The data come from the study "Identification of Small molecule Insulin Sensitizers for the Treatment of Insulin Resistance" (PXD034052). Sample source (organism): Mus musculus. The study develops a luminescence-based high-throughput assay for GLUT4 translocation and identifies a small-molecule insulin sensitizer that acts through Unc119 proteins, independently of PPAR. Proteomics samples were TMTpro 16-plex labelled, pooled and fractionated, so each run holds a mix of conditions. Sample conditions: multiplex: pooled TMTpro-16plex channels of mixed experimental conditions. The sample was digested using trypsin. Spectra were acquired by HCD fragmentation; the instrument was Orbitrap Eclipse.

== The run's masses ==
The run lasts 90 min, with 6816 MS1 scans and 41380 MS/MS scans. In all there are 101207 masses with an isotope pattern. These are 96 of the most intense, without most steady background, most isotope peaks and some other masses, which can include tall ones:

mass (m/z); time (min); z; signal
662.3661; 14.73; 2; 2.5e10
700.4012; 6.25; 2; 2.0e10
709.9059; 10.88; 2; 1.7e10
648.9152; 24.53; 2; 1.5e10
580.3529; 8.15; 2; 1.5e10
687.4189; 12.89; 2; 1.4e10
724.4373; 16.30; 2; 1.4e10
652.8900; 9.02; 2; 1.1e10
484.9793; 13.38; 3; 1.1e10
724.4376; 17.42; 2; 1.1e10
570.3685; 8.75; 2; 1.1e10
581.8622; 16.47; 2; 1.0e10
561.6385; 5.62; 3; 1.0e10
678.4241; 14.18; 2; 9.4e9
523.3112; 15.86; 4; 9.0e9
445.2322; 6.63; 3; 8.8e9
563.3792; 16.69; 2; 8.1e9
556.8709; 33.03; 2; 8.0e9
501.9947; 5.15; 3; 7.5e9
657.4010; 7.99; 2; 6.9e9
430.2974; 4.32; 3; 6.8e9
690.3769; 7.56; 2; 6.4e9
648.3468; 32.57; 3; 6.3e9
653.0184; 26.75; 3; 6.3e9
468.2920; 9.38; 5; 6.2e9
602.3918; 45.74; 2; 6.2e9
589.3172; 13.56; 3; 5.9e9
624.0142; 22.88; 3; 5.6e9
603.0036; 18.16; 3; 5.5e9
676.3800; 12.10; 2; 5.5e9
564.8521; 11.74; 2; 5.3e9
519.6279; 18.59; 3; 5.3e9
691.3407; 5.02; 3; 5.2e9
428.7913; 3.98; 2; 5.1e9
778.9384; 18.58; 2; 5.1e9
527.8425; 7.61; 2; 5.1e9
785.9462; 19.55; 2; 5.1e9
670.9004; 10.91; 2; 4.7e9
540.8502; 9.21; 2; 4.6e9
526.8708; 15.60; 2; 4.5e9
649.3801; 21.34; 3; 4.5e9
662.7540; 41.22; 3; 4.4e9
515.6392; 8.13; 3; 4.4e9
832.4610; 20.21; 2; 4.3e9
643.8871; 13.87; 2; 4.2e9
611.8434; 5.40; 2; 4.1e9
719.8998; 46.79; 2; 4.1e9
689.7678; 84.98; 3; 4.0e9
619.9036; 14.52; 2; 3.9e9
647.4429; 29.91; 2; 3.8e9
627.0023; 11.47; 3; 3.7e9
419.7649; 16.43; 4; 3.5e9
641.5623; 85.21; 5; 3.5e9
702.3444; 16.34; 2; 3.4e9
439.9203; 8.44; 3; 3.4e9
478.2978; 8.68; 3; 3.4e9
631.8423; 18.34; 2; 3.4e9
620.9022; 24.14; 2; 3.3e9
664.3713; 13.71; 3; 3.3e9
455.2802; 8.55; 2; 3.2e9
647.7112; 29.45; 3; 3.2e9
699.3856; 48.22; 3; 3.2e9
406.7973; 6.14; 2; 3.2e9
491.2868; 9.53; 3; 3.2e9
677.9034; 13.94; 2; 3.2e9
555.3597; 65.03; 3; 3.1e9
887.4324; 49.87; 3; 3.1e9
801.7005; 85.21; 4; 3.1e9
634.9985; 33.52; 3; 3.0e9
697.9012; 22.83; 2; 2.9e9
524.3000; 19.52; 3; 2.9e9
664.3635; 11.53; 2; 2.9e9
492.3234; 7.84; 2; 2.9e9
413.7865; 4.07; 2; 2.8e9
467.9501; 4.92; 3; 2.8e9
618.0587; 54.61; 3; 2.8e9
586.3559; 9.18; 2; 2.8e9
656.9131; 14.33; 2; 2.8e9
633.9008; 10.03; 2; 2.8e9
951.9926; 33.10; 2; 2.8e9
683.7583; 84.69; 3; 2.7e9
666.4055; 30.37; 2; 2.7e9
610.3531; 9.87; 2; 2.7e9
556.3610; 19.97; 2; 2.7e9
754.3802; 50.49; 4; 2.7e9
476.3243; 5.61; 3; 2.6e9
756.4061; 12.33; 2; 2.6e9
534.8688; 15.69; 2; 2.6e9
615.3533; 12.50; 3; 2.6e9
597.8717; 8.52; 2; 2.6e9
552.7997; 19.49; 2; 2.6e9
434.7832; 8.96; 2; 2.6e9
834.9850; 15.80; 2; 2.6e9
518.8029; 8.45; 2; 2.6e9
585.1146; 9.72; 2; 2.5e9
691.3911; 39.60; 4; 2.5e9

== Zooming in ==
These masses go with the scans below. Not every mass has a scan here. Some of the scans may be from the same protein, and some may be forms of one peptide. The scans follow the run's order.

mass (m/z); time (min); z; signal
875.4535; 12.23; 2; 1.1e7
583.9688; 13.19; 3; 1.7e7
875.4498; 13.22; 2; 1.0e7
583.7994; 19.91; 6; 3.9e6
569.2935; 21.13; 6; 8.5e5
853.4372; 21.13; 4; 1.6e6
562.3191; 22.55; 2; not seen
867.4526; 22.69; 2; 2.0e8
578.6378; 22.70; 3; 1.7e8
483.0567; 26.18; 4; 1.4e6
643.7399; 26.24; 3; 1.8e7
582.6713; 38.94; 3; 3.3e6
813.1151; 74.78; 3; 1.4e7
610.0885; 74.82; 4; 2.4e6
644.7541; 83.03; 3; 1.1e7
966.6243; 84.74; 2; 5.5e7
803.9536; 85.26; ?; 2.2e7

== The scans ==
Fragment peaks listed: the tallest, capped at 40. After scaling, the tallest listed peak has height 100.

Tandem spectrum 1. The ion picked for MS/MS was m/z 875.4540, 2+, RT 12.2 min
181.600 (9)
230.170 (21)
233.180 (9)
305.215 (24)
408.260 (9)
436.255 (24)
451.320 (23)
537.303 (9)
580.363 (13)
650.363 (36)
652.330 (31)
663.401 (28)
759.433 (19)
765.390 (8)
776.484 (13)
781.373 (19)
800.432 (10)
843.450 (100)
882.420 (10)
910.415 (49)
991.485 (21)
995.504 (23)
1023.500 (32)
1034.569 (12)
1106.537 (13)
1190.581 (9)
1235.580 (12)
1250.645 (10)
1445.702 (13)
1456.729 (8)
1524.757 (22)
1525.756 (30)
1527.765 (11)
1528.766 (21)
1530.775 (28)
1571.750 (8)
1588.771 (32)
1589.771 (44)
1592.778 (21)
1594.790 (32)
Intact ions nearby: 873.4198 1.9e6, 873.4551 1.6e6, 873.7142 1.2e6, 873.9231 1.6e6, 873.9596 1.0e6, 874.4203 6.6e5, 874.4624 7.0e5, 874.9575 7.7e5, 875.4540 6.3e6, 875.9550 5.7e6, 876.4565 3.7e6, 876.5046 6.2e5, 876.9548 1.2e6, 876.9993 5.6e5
Suggested sequence: (+304.21)-MTDEEIM(+15.99)EK(+304.21), probability 99%
Source protein: Serine/threonine-protein kinase PAK 2 (Pak2, Q8CIN4)
Fragment ions:
m/z 843.45: precursor-CH4SO++
m/z 910.42: b5
m/z 1023.50: b6
m/z 652.33: b3
m/z 663.40: y3-CH4SO
m/z 305.22: cleaved tag
m/z 436.26: b1
m/z 451.32: y1
m/z 995.50: a6
m/z 781.37: b4
m/z 1106.54: b7-CH4SO
m/z 580.36: y2
m/z 776.48: y4-CH4SO
m/z 1235.58: b8-CH4SO
m/z 1034.57: y6-CH4SO
m/z 882.42: a5
m/z 1250.65: y8-CH4SO
m/z 537.30: b2
m/z 408.26: a1

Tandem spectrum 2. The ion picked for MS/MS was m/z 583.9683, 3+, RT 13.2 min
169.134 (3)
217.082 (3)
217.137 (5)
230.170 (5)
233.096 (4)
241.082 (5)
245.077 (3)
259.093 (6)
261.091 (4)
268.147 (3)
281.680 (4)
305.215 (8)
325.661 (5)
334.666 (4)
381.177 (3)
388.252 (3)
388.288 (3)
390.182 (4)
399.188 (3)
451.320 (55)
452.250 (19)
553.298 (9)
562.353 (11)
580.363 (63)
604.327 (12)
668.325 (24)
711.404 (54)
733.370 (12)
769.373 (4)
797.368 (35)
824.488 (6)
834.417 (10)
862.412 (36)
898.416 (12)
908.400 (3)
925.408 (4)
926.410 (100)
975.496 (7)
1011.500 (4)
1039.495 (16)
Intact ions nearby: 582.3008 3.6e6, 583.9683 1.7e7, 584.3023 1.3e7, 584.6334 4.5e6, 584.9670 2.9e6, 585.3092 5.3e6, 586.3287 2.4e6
Suggested sequence: (+304.21)-M(+15.99)TDEEIMEK(+304.21), probability 99%
Source protein: Serine/threonine-protein kinase PAK 2 (Pak2, Q8CIN4)
Fragment ions:
m/z 926.41: b5
m/z 580.36: y2
m/z 451.32: y1
m/z 711.40: y3
m/z 862.41: b5-CH4SO
m/z 797.37: b4
m/z 668.33: b3
m/z 452.25: b1
m/z 1039.50: b6
m/z 604.33: b3-CH4SO
m/z 733.37: b4-CH4SO
m/z 898.42: a5
m/z 562.35: y2-H2O
m/z 553.30: b2
m/z 305.22: cleaved tag
m/z 975.50: b6-CH4SO
m/z 824.49: y4
m/z 259.09: EE internal
m/z 241.08: EE-H2O internal
m/z 233.10: ME-CO internal
m/z 769.37: a4
m/z 261.09: ME internal
m/z 281.68: y2-H2O++
m/z 1011.50: a6
m/z 908.40: b5-H2O
m/z 245.08: DE internal
m/z 217.08: TD internal

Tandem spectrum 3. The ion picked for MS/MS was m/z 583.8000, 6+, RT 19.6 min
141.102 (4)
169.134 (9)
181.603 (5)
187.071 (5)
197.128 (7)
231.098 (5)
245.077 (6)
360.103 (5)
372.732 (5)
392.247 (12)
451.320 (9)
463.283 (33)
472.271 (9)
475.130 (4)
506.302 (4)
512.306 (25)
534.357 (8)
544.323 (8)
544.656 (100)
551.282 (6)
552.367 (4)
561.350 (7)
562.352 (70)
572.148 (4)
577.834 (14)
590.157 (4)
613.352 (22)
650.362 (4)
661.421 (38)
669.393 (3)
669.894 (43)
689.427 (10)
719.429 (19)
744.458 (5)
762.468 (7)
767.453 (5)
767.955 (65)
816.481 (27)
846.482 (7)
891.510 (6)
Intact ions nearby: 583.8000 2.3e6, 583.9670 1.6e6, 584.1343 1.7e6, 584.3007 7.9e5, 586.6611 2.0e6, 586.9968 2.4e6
Suggested sequence: (+304.21)-SAVVTEEDDDDEDAAPPVIAPRPDHTK(+304.21), probability 99%
Source protein: Serine/threonine-protein kinase PAK 2 (Pak2, Q8CIN4)
Fragment ions:
m/z 544.66: y12+++
m/z 562.35: b3
m/z 767.96: y11++
m/z 669.89: y9++
m/z 661.42: b4
m/z 463.28: b2
m/z 816.48: y12++
m/z 512.31: y11+++
m/z 613.35: y8++
m/z 719.43: y10++
m/z 577.83: y7++
m/z 392.25: b1
m/z 689.43: y3
m/z 451.32: y1
m/z 169.13: PV-CO internal
m/z 534.36: a3
m/z 762.47: b5
m/z 197.13: PV internal
m/z 245.08: ED internal
m/z 891.51: b6
m/z 360.10: EDD internal
m/z 231.10: TE internal
m/z 744.46: b5-H2O
m/z 187.07: DA internal
m/z 475.13: EDDD internal
m/z 552.37: y2

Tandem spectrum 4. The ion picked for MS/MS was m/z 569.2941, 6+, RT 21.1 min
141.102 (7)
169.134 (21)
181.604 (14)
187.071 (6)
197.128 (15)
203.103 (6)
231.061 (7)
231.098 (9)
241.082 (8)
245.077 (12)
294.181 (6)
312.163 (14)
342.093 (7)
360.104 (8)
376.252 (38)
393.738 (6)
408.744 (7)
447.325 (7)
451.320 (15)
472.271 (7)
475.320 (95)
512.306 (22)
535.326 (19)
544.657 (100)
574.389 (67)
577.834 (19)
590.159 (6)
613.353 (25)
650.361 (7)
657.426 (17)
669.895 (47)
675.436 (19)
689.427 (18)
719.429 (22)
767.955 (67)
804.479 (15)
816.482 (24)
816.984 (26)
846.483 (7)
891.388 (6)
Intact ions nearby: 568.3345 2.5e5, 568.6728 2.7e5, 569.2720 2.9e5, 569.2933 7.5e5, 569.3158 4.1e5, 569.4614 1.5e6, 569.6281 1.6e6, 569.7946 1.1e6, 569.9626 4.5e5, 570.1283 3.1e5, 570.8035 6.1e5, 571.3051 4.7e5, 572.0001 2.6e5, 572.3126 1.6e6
Compared with scan 3, this peptide measures about 87.04 Da lighter. Shared peaks include scan 3's y7++, y8++, y9++, y10++, y11++, y11+++, y12++ and y12+++. Moved by the same mass: scan 3's b2 to 376.25 (b1 here), b3 to 475.32 (b2 here), b4 to 574.39 (b3 here), b5 to 675.44 (b4 here), b6 to 804.48 (b5 here).
Suggested sequence: (+304.21)-AVVTEEDDDDEDAAPPVIAPRPDHTK(+304.21), probability 99%
Source protein: Serine/threonine-protein kinase PAK 2 (Pak2, Q8CIN4)
Fragment ions:
m/z 544.66: y12+++
m/z 475.32: b2
m/z 767.96: y11++
m/z 574.39: b3
m/z 669.90: y9++
m/z 376.25: b1
m/z 816.98: y12++ isotope
m/z 613.35: y8++
m/z 816.48: y12++
m/z 719.43: y10++
m/z 512.31: y11+++
m/z 169.13: PV-CO internal
m/z 675.44: b4
m/z 577.83: y7++
m/z 689.43: y3
m/z 657.43: b4-H2O
m/z 451.32: y1
m/z 804.48: b5
m/z 197.13: PV internal
m/z 245.08: ED internal
m/z 231.10: TE internal
m/z 360.10: EDD internal
m/z 231.06: DD internal
m/z 447.33: a2
m/z 342.09: EDD-H2O internal
m/z 187.07: DA internal
m/z 294.18: PPV internal
m/z 203.10: TE-CO internal

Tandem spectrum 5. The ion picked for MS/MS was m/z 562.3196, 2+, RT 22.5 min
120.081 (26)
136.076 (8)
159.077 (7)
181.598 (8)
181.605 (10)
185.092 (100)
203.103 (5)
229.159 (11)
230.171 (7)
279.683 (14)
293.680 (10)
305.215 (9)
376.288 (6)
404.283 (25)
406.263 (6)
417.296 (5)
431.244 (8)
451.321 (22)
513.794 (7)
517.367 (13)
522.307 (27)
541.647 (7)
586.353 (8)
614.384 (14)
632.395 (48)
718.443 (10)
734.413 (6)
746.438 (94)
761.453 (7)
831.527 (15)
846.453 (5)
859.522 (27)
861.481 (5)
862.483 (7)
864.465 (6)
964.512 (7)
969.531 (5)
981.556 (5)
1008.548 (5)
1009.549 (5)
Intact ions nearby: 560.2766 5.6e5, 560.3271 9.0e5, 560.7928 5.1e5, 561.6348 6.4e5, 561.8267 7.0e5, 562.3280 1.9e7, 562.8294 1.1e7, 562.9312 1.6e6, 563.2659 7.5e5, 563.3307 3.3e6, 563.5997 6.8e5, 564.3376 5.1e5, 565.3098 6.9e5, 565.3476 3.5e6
Suggested sequence: unidentified

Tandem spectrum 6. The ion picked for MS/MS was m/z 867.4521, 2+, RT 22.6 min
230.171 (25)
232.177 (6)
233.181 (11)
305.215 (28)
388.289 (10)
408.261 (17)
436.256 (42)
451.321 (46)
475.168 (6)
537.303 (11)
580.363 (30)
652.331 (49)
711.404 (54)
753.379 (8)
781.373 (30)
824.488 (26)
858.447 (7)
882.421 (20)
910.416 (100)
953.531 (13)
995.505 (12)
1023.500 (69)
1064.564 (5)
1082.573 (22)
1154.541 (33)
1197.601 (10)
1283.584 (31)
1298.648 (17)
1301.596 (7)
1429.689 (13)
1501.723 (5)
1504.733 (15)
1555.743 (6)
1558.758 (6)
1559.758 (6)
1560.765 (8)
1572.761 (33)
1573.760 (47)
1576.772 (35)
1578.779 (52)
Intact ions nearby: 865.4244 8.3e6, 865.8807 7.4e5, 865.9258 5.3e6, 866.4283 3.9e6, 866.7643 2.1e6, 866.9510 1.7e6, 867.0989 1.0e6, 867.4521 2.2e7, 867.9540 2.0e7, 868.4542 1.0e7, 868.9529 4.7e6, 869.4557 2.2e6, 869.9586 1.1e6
Relative to scan 2, this peptide measures about 15.99 Da lighter. Shared peaks include that scan's y1, y2, y3 and y4. Shifted by that mass: that scan's b1 to 436.26, b2 to 537.30, b3 to 652.33, b4 to 781.37, b5 to 910.42.
Suggested sequence: (+304.21)-MTDEEIMEK(+304.21), probability 99%
Source protein: Serine/threonine-protein kinase PAK 2 (Pak2, Q8CIN4)
Fragment ions:
m/z 910.42: b5
m/z 1023.50: b6
m/z 711.40: y3
m/z 652.33: b3
m/z 451.32: y1
m/z 436.26: b1
m/z 1154.54: b7
m/z 1283.58: b8
m/z 781.37: b4
m/z 580.36: y2
m/z 305.22: cleaved tag
m/z 824.49: y4
m/z 1082.57: y6
m/z 882.42: a5
m/z 408.26: a1
m/z 1298.65: y8
m/z 953.53: y5
m/z 995.51: a6
m/z 537.30: b2
m/z 1197.60: y7
m/z 753.38: a4
m/z 858.45: precursor-H2O++
m/z 475.17: TDEE internal
m/z 1064.56: y6-H2O

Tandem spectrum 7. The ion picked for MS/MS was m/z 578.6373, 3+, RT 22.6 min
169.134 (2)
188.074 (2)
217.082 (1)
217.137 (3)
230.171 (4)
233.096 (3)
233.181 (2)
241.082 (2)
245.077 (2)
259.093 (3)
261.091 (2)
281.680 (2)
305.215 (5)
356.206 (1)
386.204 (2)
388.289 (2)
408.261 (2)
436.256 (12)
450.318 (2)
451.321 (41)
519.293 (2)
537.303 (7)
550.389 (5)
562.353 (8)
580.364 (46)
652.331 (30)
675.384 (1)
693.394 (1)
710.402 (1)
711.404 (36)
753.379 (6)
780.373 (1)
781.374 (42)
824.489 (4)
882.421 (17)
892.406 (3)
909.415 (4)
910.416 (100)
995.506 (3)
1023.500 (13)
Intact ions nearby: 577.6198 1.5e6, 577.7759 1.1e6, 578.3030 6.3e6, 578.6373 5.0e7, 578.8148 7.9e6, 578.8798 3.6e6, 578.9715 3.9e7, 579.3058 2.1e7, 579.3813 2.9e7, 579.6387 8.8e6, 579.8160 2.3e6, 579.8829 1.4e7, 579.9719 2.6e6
The same neutral mass as scan 6, in a different charge state and at about the same time. The peaks in common include scan 6's b3, b4, b5, b6, y1, y2, y3 and y4.
Suggested sequence: (+304.21)-MTDEEIMEK(+304.21), probability 99%
Source protein: Serine/threonine-protein kinase PAK 2 (Pak2, Q8CIN4)
Fragment ions:
m/z 910.42: b5
m/z 580.36: y2
m/z 781.37: b4
m/z 451.32: y1
m/z 711.40: y3
m/z 652.33: b3
m/z 882.42: a5
m/z 1023.50: b6
m/z 436.26: b1
m/z 562.35: y2-H2O
m/z 537.30: b2
m/z 753.38: a4
m/z 305.22: cleaved tag
m/z 824.49: y4
m/z 995.51: a6
m/z 233.10: ME-CO internal
m/z 892.41: b5-H2O
m/z 259.09: EE internal
m/z 261.09: ME internal
m/z 241.08: EE-H2O internal
m/z 281.68: y2-H2O++
m/z 245.08: DE internal
m/z 408.26: a1
m/z 519.29: b2-H2O
m/z 356.21: y3++
m/z 693.39: y3-H2O
m/z 217.08: TD internal

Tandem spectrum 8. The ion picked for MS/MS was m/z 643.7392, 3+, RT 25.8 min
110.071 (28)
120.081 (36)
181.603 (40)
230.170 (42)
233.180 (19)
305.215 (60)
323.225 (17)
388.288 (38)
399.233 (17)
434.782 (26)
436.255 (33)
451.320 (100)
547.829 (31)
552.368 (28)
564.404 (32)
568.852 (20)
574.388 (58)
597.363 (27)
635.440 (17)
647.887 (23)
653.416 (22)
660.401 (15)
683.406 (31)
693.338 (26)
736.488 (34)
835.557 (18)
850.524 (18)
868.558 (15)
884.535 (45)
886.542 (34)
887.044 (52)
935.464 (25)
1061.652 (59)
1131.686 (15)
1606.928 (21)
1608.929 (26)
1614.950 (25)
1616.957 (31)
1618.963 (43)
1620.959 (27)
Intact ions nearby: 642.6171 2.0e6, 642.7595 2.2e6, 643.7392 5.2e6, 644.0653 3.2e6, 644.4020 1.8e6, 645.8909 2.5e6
Suggested sequence: (+304.21)-MK(+304.21)PEVTALK(+304.21), probability 99%
Source protein: Ethanolamine kinase 1 (Etnk1, Q9D4V0)
Fragment ions:
m/z 451.32: y1
m/z 305.22: cleaved tag
m/z 1061.65: y7
m/z 736.49: y4
m/z 436.26: b1
m/z 564.40: y2
m/z 547.83: b4++
m/z 683.41: b7++
m/z 597.36: b5++
m/z 434.78: b2++
m/z 647.89: b6++
m/z 835.56: y5
m/z 635.44: y3
m/z 868.56: b2

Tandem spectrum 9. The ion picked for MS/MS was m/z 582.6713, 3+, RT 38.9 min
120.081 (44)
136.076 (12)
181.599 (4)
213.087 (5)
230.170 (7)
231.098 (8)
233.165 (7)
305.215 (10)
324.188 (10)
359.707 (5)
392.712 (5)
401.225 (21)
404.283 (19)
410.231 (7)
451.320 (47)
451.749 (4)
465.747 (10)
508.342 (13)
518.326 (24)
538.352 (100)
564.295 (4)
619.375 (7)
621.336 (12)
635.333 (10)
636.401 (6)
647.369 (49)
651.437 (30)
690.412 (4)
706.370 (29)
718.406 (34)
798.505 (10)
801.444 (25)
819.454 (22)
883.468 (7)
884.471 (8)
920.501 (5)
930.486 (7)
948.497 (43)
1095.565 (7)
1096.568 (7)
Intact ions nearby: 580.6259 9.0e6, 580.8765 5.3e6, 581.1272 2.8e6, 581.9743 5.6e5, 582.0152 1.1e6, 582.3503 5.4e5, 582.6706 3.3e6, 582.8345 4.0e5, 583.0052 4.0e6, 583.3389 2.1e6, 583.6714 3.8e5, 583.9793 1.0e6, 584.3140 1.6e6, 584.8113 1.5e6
Suggested sequence: (+304.21)-VNEATEFLSK(+304.21), probability 99%
Source protein: Protein mono-ADP-ribosyltransferase PARP4 (Parp4, E9PYK3)
Fragment ions:
m/z 538.35: y2
m/z 647.37: b3
m/z 451.32: y1
m/z 120.08: F immonium
m/z 948.50: b6
m/z 718.41: b4
m/z 651.44: y3
m/z 801.44: b5-H2O
m/z 518.33: b2
m/z 819.45: b5
m/z 404.28: b1
m/z 305.22: cleaved tag
m/z 798.51: y4
m/z 231.10: TE internal
m/z 930.49: b6-H2O
m/z 1096.57: b7 isotope
m/z 410.23: y8+++
m/z 619.38: a3
m/z 1095.57: b7
m/z 920.50: a6
m/z 213.09: TE-H2O internal
m/z 690.41: a4

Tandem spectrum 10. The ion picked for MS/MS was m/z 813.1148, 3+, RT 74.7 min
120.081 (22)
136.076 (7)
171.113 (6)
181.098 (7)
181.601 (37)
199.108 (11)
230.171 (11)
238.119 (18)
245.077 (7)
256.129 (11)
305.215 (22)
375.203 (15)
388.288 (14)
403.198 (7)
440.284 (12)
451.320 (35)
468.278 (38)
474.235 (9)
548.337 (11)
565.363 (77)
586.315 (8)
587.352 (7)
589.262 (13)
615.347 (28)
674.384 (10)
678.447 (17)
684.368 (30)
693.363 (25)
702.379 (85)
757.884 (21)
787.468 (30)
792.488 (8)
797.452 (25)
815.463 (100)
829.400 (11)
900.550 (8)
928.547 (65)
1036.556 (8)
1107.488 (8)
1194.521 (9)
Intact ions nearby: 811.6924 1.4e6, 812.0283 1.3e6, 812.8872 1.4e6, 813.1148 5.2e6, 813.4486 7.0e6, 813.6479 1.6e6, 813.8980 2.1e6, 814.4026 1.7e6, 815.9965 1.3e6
Suggested sequence: (+304.21)-YFSLIPTGFADENINK(+304.21), probability 99%
Source protein: Ethanolamine kinase 1 (Etnk1, Q9D4V0)
Fragment ions:
m/z 815.46: b4
m/z 702.38: b3
m/z 565.36: y2
m/z 928.55: b5
m/z 468.28: b1
m/z 451.32: y1
m/z 787.47: a4
m/z 684.37: b3-H2O
m/z 615.35: b2
m/z 797.45: b4-H2O
m/z 120.08: F immonium
m/z 305.22: cleaved tag
m/z 238.12: PTG-H2O internal
m/z 678.45: y3
m/z 589.26: PTGFAD internal
m/z 440.28: a1
m/z 256.13: PTG internal
m/z 548.34: y2-NH3
m/z 199.11: PT internal
m/z 674.38: a3
m/z 474.24: PTGFA internal
m/z 792.49: y4
m/z 900.55: a5
m/z 1036.56: y6
m/z 181.10: PT-H2O internal
m/z 403.20: PTGF internal
m/z 245.08: DE internal
m/z 587.35: a2
m/z 136.08: Y immonium
m/z 171.11: PT-CO internal

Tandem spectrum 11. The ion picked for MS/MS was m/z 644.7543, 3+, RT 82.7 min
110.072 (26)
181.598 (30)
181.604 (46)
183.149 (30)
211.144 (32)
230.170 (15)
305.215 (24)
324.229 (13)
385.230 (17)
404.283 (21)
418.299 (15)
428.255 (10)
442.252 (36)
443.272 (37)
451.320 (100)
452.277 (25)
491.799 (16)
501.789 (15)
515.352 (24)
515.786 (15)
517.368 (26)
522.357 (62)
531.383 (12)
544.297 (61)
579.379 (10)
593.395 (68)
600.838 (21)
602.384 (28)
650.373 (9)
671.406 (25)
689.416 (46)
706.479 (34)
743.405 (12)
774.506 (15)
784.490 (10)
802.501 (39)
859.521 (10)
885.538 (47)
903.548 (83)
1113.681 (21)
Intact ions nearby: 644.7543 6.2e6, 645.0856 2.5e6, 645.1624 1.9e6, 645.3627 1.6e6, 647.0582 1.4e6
Suggested sequence: (+304.21)-PLSSLTPLILAAK(+304.21), probability 70%; or (+304.21)-PLSSLTPLIIAAK(+304.21), probability 30%
Source protein: Serine/threonine-protein kinase PAK 2 (Pak2, Q8CIN4) (or a close relative)
Fragment ions (top candidate):
m/z 451.32: y1
m/z 903.55: b6
m/z 593.40: y3
m/z 522.36: y2
m/z 885.54: b6-H2O
m/z 689.42: b4
m/z 802.50: b5
m/z 706.48: y4
m/z 211.14: PL internal
m/z 183.15: PL-CO internal
m/z 602.38: b3
m/z 671.41: b4-H2O
m/z 515.35: b2
m/z 305.22: cleaved tag
m/z 1113.68: b8
m/z 774.51: a5
m/z 324.23: PLI internal
m/z 784.49: b5-H2O

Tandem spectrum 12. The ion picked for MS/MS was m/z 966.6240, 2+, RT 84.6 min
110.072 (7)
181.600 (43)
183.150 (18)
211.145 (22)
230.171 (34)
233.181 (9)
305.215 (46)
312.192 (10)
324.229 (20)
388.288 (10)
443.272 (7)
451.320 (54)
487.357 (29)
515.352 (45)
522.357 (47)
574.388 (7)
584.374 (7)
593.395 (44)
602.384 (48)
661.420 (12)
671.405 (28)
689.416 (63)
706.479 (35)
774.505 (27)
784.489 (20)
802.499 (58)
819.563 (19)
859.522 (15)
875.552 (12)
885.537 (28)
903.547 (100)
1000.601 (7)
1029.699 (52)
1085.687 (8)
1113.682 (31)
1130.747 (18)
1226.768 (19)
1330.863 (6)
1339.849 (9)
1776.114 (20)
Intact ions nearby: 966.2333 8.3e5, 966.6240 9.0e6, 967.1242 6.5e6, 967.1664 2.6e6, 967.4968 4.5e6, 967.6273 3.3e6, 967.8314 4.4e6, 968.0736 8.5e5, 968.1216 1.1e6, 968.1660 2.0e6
Suggested sequence: (+304.21)-PLSSLTPLILAAK(+304.21), probability 70%; or (+304.21)-PLSSLTPLIIAAK(+304.21), probability 30%
Source protein: Serine/threonine-protein kinase PAK 2 (Pak2, Q8CIN4) (or a close relative)
Fragment ions (top candidate):
m/z 903.55: b6
m/z 689.42: b4
m/z 802.50: b5
m/z 451.32: y1
m/z 1029.70: y7
m/z 602.38: b3
m/z 522.36: y2
m/z 305.22: cleaved tag
m/z 515.35: b2
m/z 593.40: y3
m/z 706.48: y4
m/z 1113.68: b8
m/z 487.36: a2
m/z 671.41: b4-H2O
m/z 885.54: b6-H2O
m/z 774.51: a5
m/z 211.15: PL internal
m/z 784.49: b5-H2O
m/z 324.23: PLI internal
m/z 1226.77: b9
m/z 819.56: y5
m/z 183.15: PL-CO internal
m/z 1130.75: y8
m/z 661.42: a4
m/z 875.55: a6
m/z 312.19: LTP internal
m/z 1339.85: b10
m/z 1085.69: a8
m/z 574.39: a3
m/z 584.37: b3-H2O
m/z 1000.60: b7
m/z 1330.86: y10

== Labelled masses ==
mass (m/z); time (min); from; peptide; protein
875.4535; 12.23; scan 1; (+304.21)-MTDEEIM(+15.99)EK(+304.21); Pak2
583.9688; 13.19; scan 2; (+304.21)-M(+15.99)TDEEIMEK(+304.21); Pak2
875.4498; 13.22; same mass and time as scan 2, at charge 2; (+304.21)-M(+15.99)TDEEIMEK(+304.21); Pak2
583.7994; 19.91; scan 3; (+304.21)-SAVVTEEDDDDEDAAPPVIAPRPDHTK(+304.21); Pak2
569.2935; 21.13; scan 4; (+304.21)-AVVTEEDDDDEDAAPPVIAPRPDHTK(+304.21); Pak2
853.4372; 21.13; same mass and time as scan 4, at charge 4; (+304.21)-AVVTEEDDDDEDAAPPVIAPRPDHTK(+304.21); Pak2
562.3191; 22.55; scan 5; unlabelled; -
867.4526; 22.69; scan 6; (+304.21)-MTDEEIMEK(+304.21); Pak2
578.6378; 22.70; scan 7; (+304.21)-MTDEEIMEK(+304.21); Pak2
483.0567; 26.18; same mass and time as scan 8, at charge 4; (+304.21)-MK(+304.21)PEVTALK(+304.21); Etnk1
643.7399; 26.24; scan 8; (+304.21)-MK(+304.21)PEVTALK(+304.21); Etnk1
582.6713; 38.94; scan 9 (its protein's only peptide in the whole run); (+304.21)-VNEATEFLSK(+304.21); Parp4 (rests on one peptide)
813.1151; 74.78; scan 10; (+304.21)-YFSLIPTGFADENINK(+304.21); Etnk1
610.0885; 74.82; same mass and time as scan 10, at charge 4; (+304.21)-YFSLIPTGFADENINK(+304.21); Etnk1
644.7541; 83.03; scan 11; (+304.21)-PLSSLTPLILAAK(+304.21) (I or L uncertain); Pak2 (or a close relative)
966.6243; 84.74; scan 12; (+304.21)-PLSSLTPLILAAK(+304.21) (I or L uncertain); Pak2 (or a close relative)
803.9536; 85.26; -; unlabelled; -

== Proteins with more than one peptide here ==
- Scans 1, 2, 3, 4, 6, 7, 11 and 12: 4 peptides of Serine/threonine-protein kinase PAK 2 (Pak2, Q8CIN4). These scans cover residues 165-191, 227-235 and 505-517 of its 524 residues. 1 of the peptides could also come from a close relative.
- Scans 8 and 10: 2 peptides of Ethanolamine kinase 1 (Etnk1, Q9D4V0). These scans cover residues 170-185 and 352-360 of its 363 residues.